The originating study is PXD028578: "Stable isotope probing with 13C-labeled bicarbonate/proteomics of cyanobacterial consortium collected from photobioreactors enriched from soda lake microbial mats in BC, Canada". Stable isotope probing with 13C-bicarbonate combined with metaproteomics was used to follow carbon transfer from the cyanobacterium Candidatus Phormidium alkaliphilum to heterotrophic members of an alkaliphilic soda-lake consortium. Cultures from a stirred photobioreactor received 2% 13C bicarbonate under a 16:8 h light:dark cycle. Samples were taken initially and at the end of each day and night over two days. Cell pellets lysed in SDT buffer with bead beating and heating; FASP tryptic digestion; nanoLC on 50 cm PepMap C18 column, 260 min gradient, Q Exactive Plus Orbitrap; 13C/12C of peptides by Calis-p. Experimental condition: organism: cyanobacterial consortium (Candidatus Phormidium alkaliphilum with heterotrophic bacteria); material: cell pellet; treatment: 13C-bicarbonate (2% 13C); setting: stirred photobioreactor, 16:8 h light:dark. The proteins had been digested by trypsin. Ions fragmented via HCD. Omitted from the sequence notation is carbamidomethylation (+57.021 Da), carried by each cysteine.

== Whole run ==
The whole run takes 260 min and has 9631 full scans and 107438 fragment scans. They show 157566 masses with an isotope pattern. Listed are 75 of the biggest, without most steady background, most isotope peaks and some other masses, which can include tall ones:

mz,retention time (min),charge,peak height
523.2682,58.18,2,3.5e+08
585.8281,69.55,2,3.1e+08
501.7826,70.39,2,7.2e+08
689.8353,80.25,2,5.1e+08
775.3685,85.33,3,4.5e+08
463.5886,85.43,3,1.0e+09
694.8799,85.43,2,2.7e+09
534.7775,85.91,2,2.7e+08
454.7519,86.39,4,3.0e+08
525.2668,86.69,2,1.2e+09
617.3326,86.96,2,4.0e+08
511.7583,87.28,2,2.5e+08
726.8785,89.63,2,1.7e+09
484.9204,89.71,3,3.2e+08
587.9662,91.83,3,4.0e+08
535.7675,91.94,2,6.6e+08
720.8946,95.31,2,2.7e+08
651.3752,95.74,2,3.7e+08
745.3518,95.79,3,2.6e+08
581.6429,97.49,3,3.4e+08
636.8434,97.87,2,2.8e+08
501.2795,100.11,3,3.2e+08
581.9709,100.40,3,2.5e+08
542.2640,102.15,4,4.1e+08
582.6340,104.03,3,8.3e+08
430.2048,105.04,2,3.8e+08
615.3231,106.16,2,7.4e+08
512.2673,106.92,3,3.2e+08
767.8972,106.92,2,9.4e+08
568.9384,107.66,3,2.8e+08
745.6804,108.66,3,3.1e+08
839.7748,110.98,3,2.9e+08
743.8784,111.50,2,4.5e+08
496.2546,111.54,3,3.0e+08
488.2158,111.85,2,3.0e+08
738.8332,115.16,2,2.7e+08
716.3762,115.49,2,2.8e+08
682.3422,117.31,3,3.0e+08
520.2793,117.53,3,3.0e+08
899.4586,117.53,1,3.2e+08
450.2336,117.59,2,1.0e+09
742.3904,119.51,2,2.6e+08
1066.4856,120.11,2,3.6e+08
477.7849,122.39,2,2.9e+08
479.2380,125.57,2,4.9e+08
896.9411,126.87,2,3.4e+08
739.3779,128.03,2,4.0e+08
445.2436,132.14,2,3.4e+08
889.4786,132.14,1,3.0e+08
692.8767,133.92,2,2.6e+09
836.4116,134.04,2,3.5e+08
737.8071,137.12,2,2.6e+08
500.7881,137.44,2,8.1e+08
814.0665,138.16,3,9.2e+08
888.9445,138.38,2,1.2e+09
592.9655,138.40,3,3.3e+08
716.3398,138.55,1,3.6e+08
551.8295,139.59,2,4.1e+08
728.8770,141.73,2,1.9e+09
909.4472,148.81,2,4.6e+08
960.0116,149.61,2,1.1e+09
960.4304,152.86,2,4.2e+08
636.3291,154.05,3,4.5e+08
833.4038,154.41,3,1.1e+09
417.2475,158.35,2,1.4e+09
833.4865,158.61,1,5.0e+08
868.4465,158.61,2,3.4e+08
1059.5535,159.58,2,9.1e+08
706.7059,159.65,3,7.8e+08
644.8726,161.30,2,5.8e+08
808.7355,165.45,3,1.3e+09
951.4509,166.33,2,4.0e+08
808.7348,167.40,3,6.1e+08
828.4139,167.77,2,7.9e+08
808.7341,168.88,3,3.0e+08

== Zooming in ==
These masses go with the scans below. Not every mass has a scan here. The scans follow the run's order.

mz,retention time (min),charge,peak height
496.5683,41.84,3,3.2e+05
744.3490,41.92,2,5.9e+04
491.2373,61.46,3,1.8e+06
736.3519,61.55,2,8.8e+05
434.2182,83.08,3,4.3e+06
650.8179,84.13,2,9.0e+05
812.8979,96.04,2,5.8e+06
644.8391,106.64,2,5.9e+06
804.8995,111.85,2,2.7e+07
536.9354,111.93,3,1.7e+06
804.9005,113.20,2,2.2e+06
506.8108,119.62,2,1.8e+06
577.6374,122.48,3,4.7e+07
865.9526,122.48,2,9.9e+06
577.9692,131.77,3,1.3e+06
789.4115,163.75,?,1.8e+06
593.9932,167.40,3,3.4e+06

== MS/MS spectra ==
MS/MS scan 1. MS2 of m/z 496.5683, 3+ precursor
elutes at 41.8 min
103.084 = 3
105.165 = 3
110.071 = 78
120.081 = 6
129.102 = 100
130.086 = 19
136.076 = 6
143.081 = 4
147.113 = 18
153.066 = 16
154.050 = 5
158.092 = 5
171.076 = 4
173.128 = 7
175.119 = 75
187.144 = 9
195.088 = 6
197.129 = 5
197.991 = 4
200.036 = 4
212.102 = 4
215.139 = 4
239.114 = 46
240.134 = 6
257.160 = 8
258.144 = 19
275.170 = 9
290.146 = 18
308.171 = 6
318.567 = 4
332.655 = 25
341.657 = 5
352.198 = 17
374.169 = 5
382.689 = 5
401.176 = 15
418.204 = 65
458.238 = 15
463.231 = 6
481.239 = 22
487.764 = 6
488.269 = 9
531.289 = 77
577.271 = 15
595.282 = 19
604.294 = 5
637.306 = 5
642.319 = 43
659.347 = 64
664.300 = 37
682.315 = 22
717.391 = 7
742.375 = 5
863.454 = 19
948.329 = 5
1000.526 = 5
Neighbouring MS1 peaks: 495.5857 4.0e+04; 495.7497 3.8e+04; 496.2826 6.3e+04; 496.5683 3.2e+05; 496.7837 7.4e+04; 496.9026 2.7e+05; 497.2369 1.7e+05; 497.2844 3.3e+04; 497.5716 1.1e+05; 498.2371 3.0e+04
Ranking:
1) HTIENSM[+15.9949]QLQDR [firm, 99%]
Interpreted peaks: Imm-H at 110.07, y1-NH3 at 158.09, y1 at 175.12, int. TI-CO at 187.14, int. TI-H2O at 197.13, int. TI at 215.14, b2 at 239.11, y2 at 290.15, b6-H2O(2+) at 332.66, b6(2+) at 341.66, b3 at 352.20, y3-NH3 at 401.18, y3 at 418.20, b4-H2O at 463.23, b4 at 481.24, y4 at 531.29, b5-H2O at 577.27, b5 at 595.28, y5-NH3 at 642.32, y5 at 659.35, b6-H2O at 664.30, b6 at 682.32

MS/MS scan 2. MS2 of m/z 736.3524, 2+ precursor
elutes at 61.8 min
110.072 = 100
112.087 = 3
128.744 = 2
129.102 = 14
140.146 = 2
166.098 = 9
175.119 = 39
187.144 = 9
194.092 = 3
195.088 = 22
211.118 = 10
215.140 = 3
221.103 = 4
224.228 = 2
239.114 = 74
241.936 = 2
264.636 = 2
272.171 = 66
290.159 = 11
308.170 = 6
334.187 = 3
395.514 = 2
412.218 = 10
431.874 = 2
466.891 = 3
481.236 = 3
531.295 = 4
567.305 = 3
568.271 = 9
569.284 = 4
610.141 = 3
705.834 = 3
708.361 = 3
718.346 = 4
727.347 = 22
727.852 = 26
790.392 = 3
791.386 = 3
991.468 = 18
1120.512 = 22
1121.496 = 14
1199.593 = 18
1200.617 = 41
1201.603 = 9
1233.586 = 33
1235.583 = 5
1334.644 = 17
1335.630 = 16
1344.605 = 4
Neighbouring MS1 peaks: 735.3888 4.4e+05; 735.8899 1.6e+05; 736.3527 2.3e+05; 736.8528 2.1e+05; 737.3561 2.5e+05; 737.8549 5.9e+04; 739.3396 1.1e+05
Relative to scan 1, the neutral mass is about 15.99 Da lighter. The peaks in common include scan 1's b2, b4, y1 and y4.
Ranking:
1) HTIENSMQLQDR [firm, 99%]
Interpreted peaks: Imm-H at 110.07, Imm-R-NH3 at 112.09, y1 at 175.12, int. TI-CO at 187.14, a2 at 211.12, int. TI at 215.14, b2-H2O at 221.10, b2 at 239.11, b3-H2O at 334.19, b4 at 481.24, y4 at 531.30, prec-H2O(2+) at 727.35, prec-NH3(2+) at 727.85, y6 at 790.39, y8 at 991.47, y9 at 1120.51, y10 at 1233.59, y11 at 1334.64

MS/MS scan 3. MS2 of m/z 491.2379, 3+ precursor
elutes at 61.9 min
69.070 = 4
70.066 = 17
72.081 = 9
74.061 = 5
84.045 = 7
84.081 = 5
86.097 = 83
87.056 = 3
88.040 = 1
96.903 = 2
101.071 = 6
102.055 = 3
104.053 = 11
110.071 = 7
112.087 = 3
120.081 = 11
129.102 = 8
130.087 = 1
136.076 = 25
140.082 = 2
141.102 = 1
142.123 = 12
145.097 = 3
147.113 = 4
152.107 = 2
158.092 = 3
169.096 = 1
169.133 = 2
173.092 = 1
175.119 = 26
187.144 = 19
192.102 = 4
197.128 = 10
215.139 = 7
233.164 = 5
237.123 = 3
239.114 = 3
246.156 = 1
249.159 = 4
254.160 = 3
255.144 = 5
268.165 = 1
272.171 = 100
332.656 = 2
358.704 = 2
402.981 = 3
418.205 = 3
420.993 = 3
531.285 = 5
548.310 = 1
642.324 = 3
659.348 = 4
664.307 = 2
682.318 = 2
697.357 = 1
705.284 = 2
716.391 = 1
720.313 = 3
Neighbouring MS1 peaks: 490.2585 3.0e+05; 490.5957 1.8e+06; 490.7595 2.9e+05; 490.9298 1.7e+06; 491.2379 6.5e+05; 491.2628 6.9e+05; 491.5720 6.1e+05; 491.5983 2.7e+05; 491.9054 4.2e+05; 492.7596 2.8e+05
The same neutral mass as scan 2, at another charge and at about the same time. The peaks in common include scan 2's b2, y1 and y4.
Ranking:
1) HTIENSMQLQDR [firm, 99%]
Interpreted peaks: Imm-T at 74.06, Imm-E-H2O at 84.05, Imm-L/I at 86.10, Imm-N at 87.06, Imm-D at 88.04, Imm-Q at 101.07, Imm-E at 102.06, Imm-M at 104.05, Imm-H at 110.07, Imm-R-NH3 at 112.09, y1-NH3 at 158.09, y1 at 175.12, b2 at 239.11, b6-H2O(2+) at 332.66, y3 at 418.21, y4 at 531.29, y5-NH3 at 642.32, y5 at 659.35, b6-H2O at 664.31, b6 at 682.32

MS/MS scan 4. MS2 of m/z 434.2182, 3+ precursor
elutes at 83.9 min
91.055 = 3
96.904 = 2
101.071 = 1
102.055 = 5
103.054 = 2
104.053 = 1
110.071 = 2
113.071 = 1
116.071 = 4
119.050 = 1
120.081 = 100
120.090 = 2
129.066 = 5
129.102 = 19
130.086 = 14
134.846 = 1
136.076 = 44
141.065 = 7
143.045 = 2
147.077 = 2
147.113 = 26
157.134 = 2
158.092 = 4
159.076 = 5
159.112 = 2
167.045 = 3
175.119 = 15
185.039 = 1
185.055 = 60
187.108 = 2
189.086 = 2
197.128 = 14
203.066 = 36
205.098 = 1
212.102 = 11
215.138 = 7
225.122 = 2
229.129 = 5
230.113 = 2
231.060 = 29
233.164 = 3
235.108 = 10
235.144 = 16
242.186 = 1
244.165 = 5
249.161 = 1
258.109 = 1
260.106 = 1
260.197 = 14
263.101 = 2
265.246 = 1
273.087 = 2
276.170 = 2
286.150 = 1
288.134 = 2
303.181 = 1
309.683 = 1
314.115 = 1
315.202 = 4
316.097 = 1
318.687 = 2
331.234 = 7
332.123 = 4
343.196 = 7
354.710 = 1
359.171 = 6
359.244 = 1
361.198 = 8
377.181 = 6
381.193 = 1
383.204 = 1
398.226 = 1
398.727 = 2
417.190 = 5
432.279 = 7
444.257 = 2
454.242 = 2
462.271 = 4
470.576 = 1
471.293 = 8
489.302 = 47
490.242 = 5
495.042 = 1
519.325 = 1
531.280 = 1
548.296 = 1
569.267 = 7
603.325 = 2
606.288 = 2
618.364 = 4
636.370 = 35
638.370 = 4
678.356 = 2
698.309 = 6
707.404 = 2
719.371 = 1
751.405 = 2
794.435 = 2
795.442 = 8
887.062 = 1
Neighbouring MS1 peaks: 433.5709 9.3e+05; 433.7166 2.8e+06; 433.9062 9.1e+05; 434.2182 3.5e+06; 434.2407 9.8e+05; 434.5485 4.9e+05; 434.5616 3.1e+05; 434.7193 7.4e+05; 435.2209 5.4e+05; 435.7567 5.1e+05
Ranking:
1) REPADELEWR [good, 90%]
Interpreted peaks: Imm-E at 102.06, y1-NH3 at 158.09, y1 at 175.12, b2 at 286.15, y2 at 361.20, b3 at 383.20, b4 at 454.24, y3 at 490.24, b5 at 569.27, y4 at 603.33, b6 at 698.31

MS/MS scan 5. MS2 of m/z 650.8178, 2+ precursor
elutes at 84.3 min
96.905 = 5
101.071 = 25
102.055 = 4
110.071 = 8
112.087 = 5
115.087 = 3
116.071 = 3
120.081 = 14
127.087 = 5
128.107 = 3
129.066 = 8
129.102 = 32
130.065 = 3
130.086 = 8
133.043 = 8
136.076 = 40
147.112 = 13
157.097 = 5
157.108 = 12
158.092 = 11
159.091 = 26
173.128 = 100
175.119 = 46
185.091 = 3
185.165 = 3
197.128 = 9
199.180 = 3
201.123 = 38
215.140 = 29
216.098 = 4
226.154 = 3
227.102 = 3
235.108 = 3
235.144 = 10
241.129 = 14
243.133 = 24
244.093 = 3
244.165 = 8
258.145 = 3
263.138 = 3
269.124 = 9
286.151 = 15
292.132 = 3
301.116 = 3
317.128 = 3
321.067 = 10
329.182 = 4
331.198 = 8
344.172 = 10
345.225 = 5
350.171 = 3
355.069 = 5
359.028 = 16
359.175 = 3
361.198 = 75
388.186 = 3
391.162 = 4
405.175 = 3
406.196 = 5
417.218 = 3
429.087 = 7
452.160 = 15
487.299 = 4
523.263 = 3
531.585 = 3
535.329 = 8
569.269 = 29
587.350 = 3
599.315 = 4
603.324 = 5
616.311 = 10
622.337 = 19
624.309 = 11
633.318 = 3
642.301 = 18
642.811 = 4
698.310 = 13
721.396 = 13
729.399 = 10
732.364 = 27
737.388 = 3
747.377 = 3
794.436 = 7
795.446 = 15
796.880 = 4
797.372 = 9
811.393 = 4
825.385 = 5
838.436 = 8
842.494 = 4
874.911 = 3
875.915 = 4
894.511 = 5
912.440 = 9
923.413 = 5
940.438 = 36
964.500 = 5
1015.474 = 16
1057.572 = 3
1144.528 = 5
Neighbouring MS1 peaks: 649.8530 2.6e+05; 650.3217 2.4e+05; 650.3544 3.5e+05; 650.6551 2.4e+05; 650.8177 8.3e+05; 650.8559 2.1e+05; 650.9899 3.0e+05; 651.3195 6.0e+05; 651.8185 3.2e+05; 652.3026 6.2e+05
Same neutral mass as scan 4, at another charge and at about the same time. Recurring here: scan 4's b2, b5, b6, y1, y2 and y4.
Ranking:
1) REPADELEWR [firm, 99%]
Interpreted peaks: Imm-E at 102.06, Imm-R-NH3 at 112.09, y1-H2O at 157.11, y1-NH3 at 158.09, Imm-W at 159.09, y1 at 175.12, b2-NH3 at 269.12, b2 at 286.15, y2-NH3 at 344.17, y2 at 361.20, b7(2+) at 406.20, b5 at 569.27, y4 at 603.32, prec-NH3(2+) at 642.30, b6 at 698.31, y5 at 732.36, b7 at 811.39, a8 at 912.44, b8-NH3 at 923.41, b8 at 940.44, y8 at 1015.47, y9 at 1144.53

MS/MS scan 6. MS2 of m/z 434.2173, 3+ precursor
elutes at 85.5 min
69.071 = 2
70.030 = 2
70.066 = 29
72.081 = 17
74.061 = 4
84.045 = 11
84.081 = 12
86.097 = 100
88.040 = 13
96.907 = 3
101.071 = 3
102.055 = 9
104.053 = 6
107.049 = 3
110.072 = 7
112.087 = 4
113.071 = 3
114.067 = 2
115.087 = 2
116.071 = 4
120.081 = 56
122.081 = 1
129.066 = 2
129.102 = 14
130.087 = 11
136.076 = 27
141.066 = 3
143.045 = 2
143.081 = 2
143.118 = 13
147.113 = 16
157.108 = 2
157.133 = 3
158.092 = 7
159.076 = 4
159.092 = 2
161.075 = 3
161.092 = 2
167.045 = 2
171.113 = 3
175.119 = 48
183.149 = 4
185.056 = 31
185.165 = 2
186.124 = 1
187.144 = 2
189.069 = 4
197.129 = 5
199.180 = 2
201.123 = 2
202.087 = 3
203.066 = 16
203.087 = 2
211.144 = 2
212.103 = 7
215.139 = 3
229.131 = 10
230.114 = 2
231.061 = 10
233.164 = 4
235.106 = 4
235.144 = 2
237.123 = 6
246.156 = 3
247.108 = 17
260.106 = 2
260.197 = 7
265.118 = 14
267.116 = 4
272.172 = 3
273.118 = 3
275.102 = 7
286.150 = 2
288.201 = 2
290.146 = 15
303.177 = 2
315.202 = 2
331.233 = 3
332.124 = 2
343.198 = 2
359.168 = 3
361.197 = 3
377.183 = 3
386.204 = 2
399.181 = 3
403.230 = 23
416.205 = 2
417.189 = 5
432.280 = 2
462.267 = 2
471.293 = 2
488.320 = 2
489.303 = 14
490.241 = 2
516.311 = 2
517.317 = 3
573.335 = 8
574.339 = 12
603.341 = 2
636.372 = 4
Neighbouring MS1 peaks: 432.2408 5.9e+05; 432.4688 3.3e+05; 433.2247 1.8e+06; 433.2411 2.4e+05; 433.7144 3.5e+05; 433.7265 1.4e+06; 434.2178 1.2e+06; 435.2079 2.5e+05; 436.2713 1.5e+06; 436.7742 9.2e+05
Same precursor as scan 4, but 2 min later. Shared peaks include scan 4's b2, y1, y2 and y3.
Ranking:
1) REPADELEWR [tentative, 50%]
2) none of these [tentative, 50%]
Interpreted peaks: Imm-P at 70.07, Imm-E-H2O at 84.05, Imm-L/I at 86.10, Imm-D at 88.04, Imm-E at 102.06, Imm-R-NH3 at 112.09, y1-H2O at 157.11, y1-NH3 at 158.09, Imm-W at 159.09, y1 at 175.12, b2 at 286.15, y2 at 361.20, y3 at 490.24

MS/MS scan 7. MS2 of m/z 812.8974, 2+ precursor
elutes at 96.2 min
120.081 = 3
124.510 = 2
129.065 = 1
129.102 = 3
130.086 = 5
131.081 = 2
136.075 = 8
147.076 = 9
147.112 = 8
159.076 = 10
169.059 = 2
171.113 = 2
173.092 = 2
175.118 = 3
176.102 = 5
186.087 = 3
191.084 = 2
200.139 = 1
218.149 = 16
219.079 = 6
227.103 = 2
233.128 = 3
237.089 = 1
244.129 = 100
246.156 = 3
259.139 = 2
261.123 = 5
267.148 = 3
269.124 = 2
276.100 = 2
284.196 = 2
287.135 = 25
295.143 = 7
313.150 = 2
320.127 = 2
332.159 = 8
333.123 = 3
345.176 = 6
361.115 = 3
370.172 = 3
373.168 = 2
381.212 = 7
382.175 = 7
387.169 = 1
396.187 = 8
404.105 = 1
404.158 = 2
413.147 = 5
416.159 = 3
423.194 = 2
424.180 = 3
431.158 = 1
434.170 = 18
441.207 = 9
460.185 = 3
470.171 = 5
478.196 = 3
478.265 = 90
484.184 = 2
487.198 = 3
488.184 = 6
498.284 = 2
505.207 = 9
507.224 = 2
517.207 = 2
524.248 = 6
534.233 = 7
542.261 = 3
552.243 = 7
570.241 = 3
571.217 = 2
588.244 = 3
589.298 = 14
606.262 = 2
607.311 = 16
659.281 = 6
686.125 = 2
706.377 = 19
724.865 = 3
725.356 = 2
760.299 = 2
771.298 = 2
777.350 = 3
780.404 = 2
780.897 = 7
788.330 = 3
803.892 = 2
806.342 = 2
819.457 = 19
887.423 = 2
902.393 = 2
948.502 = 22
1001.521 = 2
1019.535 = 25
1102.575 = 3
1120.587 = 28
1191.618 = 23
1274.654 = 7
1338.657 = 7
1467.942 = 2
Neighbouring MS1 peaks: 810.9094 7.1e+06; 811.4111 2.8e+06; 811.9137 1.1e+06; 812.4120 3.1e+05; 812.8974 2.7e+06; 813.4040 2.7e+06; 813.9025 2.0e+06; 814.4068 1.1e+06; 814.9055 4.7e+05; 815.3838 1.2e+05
Ranking:
1) TGQM[+15.9949]ATAEIVEPYAK [firm, 99%]
Interpreted peaks: y1-H2O at 129.10, y1-NH3 at 130.09, a2 at 131.08, Imm-Y at 136.08, y1 at 147.11, b2 at 159.08, int. AT at 173.09, int. GQ at 186.09, int. M[+15.9949]A-CO at 191.08, y2-H2O at 200.14, y2 at 218.15, int. M[+15.9949]A at 219.08, int. EP at 227.10, int. PY-CO at 233.13, int. ATA at 244.13, a3 at 259.14, int. PY at 261.12, b3-H2O at 269.12, int. QM[+15.9949] at 276.10, b3 at 287.14, int. M[+15.9949]AT at 320.13, int. PYA at 332.16, int. GQM[+15.9949] at 333.12, b4-CH4SO at 370.17, int. ATAE at 373.17, y3 at 381.21, int. GQM[+15.9949]A at 404.16, b4-H2O at 416.16, b4 at 434.17, b5-CH4SO at 441.21, y4 at 478.27, b5-H2O at 487.20, b5-NH3 at 488.18, b5 at 505.21, b6-H2O at 588.24, y5-H2O at 589.30, y5 at 607.31, b7-H2O at 659.28, y6 at 706.38, y13-NH3(2+) at 725.36, prec-CH4SO(2+) at 780.90, b8-H2O at 788.33, prec-H2O(2+) at 803.89, b8 at 806.34, y7 at 819.46, b9-NH3 at 902.39, y8 at 948.50, y9-H2O at 1001.52, y9 at 1019.54, y10-H2O at 1102.58, y10 at 1120.59, y11 at 1191.62, y12-CH4SO at 1274.65, y12 at 1338.66

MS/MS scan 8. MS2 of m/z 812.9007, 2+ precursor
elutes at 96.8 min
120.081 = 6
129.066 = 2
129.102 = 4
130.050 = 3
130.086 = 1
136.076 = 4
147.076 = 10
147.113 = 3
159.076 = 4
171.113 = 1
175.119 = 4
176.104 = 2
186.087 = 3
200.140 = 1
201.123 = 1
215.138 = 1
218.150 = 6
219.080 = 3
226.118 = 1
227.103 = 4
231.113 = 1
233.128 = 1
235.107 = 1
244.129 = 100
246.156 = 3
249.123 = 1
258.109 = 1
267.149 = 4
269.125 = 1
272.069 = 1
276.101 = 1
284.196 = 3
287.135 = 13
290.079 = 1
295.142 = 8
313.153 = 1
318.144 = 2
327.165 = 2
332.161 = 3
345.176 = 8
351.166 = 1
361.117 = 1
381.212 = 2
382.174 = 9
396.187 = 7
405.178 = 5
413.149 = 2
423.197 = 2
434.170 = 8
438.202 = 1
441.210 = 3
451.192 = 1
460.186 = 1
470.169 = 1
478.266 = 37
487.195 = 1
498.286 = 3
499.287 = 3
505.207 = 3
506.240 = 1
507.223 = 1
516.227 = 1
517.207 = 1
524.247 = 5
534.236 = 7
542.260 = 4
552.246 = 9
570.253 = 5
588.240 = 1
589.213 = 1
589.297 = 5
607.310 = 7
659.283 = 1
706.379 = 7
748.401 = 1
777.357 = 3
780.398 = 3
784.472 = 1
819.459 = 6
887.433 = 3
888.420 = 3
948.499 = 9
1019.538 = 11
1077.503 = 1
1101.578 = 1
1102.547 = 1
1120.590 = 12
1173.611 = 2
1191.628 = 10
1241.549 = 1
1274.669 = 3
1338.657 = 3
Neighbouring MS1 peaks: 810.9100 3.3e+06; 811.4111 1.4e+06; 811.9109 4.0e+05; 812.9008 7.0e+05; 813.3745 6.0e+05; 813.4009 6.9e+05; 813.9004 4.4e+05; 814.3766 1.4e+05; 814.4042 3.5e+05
Same precursor as scan 7. The peaks in common include scan 7's y5, y6, y7, y8, y9, y10, y11 and y12.
Ranking:
1) TGQM[+15.9949]ATAEIVEPYAK [firm, 99%]
Interpreted peaks: y1-H2O at 129.10, y1-NH3 at 130.09, Imm-Y at 136.08, y1 at 147.11, b2 at 159.08, y2-H2O at 200.14, y2-NH3 at 201.12, y2 at 218.15, int. ATA-H2O at 226.12, int. ATA at 244.13, b3-H2O at 269.13, b3 at 287.14, int. PYA at 332.16, y3 at 381.21, b4 at 434.17, b5-CH4SO at 441.21, y4 at 478.27, b5-H2O at 487.20, b5 at 505.21, b6-CH4SO at 542.26, b6-H2O at 588.24, y5-H2O at 589.30, y5 at 607.31, b7-H2O at 659.28, y6 at 706.38, y7 at 819.46, y8 at 948.50, y9 at 1019.54, y10 at 1120.59, y11-H2O at 1173.61, y11 at 1191.63, y12-CH4SO at 1274.67, y12 at 1338.66

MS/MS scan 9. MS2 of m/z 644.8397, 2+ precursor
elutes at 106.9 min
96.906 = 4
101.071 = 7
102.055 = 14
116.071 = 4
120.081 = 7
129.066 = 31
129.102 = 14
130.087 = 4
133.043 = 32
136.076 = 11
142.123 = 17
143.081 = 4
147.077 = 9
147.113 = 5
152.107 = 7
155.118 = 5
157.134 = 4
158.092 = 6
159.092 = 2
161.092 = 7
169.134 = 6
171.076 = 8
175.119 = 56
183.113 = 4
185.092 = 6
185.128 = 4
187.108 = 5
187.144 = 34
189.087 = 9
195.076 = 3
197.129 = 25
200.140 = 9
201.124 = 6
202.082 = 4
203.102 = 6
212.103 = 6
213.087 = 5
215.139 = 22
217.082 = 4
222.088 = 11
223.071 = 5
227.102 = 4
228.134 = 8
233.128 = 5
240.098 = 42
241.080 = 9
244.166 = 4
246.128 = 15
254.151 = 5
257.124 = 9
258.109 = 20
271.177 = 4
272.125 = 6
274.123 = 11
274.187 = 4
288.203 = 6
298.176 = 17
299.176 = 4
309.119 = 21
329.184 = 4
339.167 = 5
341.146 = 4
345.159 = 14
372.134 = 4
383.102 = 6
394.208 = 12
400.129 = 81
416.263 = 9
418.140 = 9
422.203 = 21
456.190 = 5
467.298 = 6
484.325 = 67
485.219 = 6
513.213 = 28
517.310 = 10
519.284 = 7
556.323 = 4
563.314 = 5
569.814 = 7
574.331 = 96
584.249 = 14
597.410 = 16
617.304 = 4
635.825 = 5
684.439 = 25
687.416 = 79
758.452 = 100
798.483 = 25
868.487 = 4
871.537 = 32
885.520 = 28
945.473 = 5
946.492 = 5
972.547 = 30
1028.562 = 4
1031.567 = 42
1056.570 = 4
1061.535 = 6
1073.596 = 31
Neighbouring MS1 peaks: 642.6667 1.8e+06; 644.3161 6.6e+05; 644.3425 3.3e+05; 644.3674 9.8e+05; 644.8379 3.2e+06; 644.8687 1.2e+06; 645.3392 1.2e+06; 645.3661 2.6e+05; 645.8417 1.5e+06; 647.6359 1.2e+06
Ranking:
1) EQCLALGTQLR [firm, 99%]
Interpreted peaks: Imm-Q at 101.07, a1 at 102.06, Imm-C(cam) at 133.04, int. LA-CO at 157.13, y1-NH3 at 158.09, y1 at 175.12, int. LA at 185.13, b2-H2O at 240.10, b2-NH3 at 241.08, int. CL-CO at 246.13, b2 at 258.11, y2-NH3 at 271.18, int. CL at 274.12, y2 at 288.20, int. CLA at 345.16, b3-H2O at 400.13, y3 at 416.26, b3 at 418.14, b4-H2O at 513.21, y4 at 517.31, y5-H2O at 556.32, y5 at 574.33, b5-H2O at 584.25, y6 at 687.42, y7 at 758.45, y8 at 871.54, y9 at 1031.57

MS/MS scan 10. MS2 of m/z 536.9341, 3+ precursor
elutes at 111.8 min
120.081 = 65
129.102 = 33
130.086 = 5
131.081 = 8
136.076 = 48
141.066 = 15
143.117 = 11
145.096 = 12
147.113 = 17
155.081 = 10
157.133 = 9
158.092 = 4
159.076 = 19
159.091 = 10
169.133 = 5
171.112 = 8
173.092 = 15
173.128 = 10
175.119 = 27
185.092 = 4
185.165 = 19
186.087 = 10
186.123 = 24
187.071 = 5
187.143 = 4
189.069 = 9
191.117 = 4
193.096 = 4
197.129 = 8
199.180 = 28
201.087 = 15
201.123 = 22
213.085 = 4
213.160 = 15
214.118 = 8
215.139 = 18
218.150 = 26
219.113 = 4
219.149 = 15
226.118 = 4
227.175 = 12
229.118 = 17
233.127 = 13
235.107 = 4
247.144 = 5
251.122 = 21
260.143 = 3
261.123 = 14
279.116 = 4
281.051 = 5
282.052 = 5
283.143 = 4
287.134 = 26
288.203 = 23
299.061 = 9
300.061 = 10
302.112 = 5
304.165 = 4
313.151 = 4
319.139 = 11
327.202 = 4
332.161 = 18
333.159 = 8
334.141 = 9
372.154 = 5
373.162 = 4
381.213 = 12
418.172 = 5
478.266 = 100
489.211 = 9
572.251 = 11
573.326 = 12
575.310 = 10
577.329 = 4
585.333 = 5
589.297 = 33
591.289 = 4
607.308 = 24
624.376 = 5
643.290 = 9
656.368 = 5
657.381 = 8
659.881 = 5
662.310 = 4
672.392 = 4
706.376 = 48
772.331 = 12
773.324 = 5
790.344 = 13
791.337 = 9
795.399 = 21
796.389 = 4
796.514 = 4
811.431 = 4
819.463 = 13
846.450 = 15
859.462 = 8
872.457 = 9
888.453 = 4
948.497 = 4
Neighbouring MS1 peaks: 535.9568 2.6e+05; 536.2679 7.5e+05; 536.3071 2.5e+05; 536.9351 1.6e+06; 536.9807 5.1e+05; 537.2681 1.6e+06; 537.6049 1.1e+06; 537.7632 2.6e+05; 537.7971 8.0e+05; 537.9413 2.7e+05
Against scan 7, this peptide measures about 16.00 Da lighter. Recurring here: scan 7's y1, y2, y3, y4, y5, y6, y7 and y8. Shifted by that mass: that scan's b4 to 418.17, b5 to 489.21, b8 to 790.34.
Ranking:
1) TGQMATAEIVEPYAK [firm, 99%]
Interpreted peaks: y1-H2O at 129.10, y1-NH3 at 130.09, a2 at 131.08, Imm-Y at 136.08, b2-H2O at 141.07, y1 at 147.11, b2 at 159.08, y2-NH3 at 201.12, y2 at 218.15, b3 at 287.13, int. PYA at 332.16, y3 at 381.21, b4 at 418.17, y4 at 478.27, b5 at 489.21, b6-H2O at 572.25, y5-H2O at 589.30, y5 at 607.31, b7-H2O at 643.29, y6 at 706.38, b8-H2O at 772.33, b8 at 790.34, y7 at 819.46, y8 at 948.50

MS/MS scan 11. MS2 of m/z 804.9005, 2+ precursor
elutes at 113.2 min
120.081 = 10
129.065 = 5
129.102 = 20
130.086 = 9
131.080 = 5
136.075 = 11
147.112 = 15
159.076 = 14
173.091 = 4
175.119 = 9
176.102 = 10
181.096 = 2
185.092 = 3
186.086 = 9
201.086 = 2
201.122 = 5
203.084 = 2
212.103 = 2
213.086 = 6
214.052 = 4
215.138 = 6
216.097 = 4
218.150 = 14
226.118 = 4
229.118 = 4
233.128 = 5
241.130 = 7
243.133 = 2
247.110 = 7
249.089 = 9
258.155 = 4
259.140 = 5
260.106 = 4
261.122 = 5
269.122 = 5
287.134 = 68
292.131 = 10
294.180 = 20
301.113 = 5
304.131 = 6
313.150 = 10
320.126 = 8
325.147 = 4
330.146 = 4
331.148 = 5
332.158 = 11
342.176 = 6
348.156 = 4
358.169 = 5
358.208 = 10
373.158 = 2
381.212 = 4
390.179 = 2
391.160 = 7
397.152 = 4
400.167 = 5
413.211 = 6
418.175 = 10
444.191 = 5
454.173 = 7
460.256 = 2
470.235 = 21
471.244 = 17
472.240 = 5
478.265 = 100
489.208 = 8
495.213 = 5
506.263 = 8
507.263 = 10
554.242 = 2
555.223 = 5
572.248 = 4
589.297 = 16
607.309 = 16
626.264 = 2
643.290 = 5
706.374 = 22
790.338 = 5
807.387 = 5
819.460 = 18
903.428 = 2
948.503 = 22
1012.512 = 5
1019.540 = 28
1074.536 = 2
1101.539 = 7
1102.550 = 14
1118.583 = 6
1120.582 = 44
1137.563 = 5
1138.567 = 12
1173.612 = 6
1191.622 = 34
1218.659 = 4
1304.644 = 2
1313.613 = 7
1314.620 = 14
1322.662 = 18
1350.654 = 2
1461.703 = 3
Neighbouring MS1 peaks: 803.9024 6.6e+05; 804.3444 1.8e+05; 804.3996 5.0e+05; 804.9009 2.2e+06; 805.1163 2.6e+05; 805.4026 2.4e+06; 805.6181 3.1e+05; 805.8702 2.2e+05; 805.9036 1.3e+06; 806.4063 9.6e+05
Same neutral mass as scan 10, in a different charge state. Recurring here: that scan's y1, y2, y3, y4, y5, y6, y7 and y8.
Ranking:
1) TGQMATAEIVEPYAK [firm, 99%]
Interpreted peaks: y1-H2O at 129.10, y1-NH3 at 130.09, a2 at 131.08, Imm-Y at 136.08, y1 at 147.11, b2 at 159.08, int. AT at 173.09, int. GQ at 186.09, int. AE at 201.09, y2-NH3 at 201.12, int. MA at 203.08, int. EI-CO at 215.14, y2 at 218.15, int. VE at 229.12, int. PY-CO at 233.13, int. EI at 243.13, a3 at 259.14, int. QM at 260.11, int. PY at 261.12, b3-H2O at 269.12, b3 at 287.13, int. MAT at 304.13, int. PYA at 332.16, y3 at 381.21, a4 at 390.18, b4-H2O at 400.17, b4 at 418.18, y4-H2O at 460.26, int. EIVE at 471.24, y4 at 478.27, b5 at 489.21, b6-H2O at 572.25, y5-H2O at 589.30, y5 at 607.31, b7-H2O at 643.29, y6 at 706.37, b8 at 790.34, y7 at 819.46, b9 at 903.43, y8 at 948.50, y9 at 1019.54, y10 at 1120.58, y11-H2O at 1173.61, y11 at 1191.62, y12-H2O at 1304.64, y12 at 1322.66

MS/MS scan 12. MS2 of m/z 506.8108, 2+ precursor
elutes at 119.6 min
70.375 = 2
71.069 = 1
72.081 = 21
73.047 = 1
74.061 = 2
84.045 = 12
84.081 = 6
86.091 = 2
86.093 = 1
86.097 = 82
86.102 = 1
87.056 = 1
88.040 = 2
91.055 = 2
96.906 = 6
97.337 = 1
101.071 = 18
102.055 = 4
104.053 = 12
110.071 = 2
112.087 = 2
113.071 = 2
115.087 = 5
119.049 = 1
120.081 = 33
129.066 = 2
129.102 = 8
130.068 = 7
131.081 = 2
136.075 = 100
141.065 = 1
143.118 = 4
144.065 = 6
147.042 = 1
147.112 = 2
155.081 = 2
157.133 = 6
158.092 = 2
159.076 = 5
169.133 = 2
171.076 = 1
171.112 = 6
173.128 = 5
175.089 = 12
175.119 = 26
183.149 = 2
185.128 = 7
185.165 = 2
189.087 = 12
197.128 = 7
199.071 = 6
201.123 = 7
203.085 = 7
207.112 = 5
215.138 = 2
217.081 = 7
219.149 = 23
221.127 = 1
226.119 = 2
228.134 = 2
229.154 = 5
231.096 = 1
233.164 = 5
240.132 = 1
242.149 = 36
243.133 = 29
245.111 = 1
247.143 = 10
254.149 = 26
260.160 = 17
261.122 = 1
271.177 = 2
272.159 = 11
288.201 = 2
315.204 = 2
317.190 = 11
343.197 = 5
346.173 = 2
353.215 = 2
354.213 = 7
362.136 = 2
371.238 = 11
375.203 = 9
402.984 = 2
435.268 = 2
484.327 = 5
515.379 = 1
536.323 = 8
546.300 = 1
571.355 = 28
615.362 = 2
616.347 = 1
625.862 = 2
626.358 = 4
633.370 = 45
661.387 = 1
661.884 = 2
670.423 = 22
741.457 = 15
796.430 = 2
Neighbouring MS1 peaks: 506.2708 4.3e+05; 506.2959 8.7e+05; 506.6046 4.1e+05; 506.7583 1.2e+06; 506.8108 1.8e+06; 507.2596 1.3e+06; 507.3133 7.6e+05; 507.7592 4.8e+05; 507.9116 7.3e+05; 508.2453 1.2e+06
Ranking:
1) ASLAVSIPVR [firm, 99%]
Interpreted peaks: Imm-V at 72.08, Imm-L/I at 86.10, Imm-R-NH3 at 112.09, a2 at 131.08, b2-H2O at 141.07, y1-NH3 at 158.09, b2 at 159.08, y1 at 175.12, b3-H2O at 254.15, b3 at 272.16, a4 at 315.20, b4 at 343.20, y3-NH3 at 354.21, y3 at 371.24, y4 at 484.33, y5 at 571.36, y6 at 670.42, y7 at 741.46

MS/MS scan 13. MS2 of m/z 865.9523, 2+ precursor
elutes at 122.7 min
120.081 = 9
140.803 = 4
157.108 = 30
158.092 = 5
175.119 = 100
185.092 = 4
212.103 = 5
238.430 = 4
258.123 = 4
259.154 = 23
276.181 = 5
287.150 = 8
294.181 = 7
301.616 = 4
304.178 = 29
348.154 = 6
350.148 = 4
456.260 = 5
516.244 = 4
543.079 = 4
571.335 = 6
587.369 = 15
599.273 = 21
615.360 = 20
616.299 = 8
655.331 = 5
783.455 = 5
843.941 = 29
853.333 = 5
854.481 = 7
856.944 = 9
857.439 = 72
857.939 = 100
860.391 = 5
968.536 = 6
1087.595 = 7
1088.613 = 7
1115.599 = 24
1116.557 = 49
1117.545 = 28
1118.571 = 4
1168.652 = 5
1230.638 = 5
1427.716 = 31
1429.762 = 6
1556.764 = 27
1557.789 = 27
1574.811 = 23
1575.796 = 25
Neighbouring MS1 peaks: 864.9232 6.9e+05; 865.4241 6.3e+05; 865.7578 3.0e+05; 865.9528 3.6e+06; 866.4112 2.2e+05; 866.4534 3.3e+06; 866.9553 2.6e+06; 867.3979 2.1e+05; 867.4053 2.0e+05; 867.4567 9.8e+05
Ranking:
1) RFPTLPAANFPNTER [firm, 99%]
Interpreted peaks: Imm-F at 120.08, y1-H2O at 157.11, y1-NH3 at 158.09, y1 at 175.12, int. PN at 212.10, a2 at 276.18, b2-NH3 at 287.15, b2 at 304.18, a5 at 587.37, y5-NH3 at 599.27, b5 at 615.36, y5 at 616.30, b12-NH3(2+) at 655.33, b7 at 783.46, b8 at 854.48, prec-H2O(2+) at 856.94, prec-NH3(2+) at 857.44, prec-NH3(2+) M+1 at 857.94, y7-NH3 at 860.39, b9 at 968.54, b10 at 1115.60, y10 at 1116.56, b13 at 1427.72, b14 at 1556.76, y14-NH3 at 1557.79, y14 at 1574.81

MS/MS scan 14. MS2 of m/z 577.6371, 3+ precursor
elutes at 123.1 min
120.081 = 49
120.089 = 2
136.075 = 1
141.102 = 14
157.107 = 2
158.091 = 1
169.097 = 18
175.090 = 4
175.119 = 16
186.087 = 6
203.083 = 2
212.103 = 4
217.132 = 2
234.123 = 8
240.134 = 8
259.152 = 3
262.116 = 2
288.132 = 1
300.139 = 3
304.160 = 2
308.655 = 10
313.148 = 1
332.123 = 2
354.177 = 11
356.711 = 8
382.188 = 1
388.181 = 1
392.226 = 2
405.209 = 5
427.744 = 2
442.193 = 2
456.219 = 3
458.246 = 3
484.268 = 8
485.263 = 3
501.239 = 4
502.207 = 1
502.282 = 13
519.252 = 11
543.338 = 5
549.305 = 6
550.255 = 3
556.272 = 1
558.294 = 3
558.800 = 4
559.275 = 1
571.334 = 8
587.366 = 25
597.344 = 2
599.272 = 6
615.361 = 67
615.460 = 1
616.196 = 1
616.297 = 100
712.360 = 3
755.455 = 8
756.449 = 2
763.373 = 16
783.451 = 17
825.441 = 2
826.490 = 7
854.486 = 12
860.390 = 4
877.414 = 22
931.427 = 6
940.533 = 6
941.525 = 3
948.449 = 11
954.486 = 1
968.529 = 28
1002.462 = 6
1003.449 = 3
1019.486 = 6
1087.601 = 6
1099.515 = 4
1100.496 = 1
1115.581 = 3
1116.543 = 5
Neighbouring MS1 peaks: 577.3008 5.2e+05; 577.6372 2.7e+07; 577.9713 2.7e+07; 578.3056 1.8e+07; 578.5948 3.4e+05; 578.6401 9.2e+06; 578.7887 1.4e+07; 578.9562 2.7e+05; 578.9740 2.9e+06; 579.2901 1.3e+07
Same neutral mass as scan 13, in a different charge state and at about the same time. Recurring here: that scan's b5, b7, b8, b9, b10, y1, y5 and y10.
Ranking:
1) RFPTLPAANFPNTER [firm, 99%]
Interpreted peaks: Imm-F at 120.08, int. PA-CO at 141.10, y1-H2O at 157.11, y1-NH3 at 158.09, int. PA at 169.10, y1 at 175.12, int. AN at 186.09, int. PN at 212.10, int. NF-CO at 234.12, int. PAA at 240.13, int. NF at 262.12, y5-NH3(2+) at 300.14, y2 at 304.16, y5(2+) at 308.66, int. PNT at 313.15, int. PAAN at 354.18, b6(2+) at 356.71, y6(2+) at 382.19, y3-NH3 at 388.18, b7(2+) at 392.23, y3 at 405.21, b8(2+) at 427.74, int. PNTE at 442.19, b4-H2O at 484.27, y4-H2O at 501.24, b4 at 502.28, y4 at 519.25, b10-H2O(2+) at 549.31, y10-NH3(2+) at 550.26, b10(2+) at 558.29, b10(2+) M+1 at 558.80, a5 at 587.37, b5-H2O at 597.34, y5-NH3 at 599.27, b5 at 615.36, y5 at 616.30, a7 at 755.46, y6 at 763.37, b7 at 783.45, a8 at 826.49, b8 at 854.49, y7-NH3 at 860.39, y7 at 877.41, y8-NH3 at 931.43, a9 at 940.53, y8 at 948.45, b9 at 968.53, y9-NH3 at 1002.46, y9 at 1019.49, a10 at 1087.60, y10-NH3 at 1099.52, b10 at 1115.58, y10 at 1116.54

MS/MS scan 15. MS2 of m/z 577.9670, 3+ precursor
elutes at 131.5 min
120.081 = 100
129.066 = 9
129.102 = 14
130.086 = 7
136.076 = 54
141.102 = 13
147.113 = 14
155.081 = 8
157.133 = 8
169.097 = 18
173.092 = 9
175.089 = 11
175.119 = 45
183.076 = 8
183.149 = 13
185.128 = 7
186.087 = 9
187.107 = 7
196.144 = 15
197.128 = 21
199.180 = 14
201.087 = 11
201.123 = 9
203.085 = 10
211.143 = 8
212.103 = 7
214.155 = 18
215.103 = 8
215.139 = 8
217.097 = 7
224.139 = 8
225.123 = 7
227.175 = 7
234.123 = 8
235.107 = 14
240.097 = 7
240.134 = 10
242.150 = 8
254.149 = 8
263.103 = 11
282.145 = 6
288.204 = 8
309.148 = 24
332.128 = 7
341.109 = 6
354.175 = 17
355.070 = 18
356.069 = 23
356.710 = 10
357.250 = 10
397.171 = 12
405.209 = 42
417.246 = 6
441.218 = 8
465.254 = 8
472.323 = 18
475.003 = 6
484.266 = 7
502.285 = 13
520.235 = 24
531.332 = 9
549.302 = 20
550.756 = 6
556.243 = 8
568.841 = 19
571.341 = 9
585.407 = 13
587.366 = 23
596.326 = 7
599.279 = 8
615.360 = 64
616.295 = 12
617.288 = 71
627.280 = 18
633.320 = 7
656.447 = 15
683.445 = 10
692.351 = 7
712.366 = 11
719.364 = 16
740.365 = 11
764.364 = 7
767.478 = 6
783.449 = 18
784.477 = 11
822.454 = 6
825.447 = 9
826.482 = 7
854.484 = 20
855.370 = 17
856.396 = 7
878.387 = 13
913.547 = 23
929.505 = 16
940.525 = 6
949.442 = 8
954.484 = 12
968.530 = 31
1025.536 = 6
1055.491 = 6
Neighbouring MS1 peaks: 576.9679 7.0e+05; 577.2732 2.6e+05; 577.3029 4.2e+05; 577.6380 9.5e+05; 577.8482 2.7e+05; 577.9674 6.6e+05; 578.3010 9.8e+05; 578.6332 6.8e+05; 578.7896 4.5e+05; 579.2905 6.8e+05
Relative to scan 13, the neutral mass is about 0.99 Da heavier. The peaks in common include that scan's b5, b7, b8, b9 and y1. Shifted by that mass: scan 13's y5 to 617.29.
Ranking:
1) RFPTLPAANFPN[+0.9840]TER [firm, 99%]
Interpreted peaks: Imm-F at 120.08, y1 at 175.12, int. PAA at 240.13, y5(2+) at 309.15, int. PAAN at 354.18, b6(2+) at 356.71, y3 at 405.21, b4-H2O at 484.27, y4 at 520.24, b10-H2O(2+) at 549.30, y10-NH3(2+) at 550.76, a5 at 587.37, y5-H2O at 599.28, b5 at 615.36, y5 at 617.29, y6 at 764.36, b7 at 783.45, b8 at 854.48, y8 at 949.44, b9 at 968.53

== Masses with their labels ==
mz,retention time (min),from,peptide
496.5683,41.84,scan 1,HTIENSM[+15.9949]QLQDR
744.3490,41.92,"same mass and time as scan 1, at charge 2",HTIENSM[+15.9949]QLQDR
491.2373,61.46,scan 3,HTIENSMQLQDR
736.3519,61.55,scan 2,HTIENSMQLQDR
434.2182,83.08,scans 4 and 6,REPADELEWR
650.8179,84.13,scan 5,REPADELEWR
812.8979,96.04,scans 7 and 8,TGQM[+15.9949]ATAEIVEPYAK
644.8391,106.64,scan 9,EQCLALGTQLR
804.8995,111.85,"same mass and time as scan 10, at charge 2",TGQMATAEIVEPYAK
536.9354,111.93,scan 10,TGQMATAEIVEPYAK
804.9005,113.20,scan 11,TGQMATAEIVEPYAK
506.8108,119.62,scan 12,ASLAVSIPVR
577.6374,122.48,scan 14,RFPTLPAANFPNTER
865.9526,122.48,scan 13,RFPTLPAANFPNTER
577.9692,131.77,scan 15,RFPTLPAANFPN[+0.9840]TER
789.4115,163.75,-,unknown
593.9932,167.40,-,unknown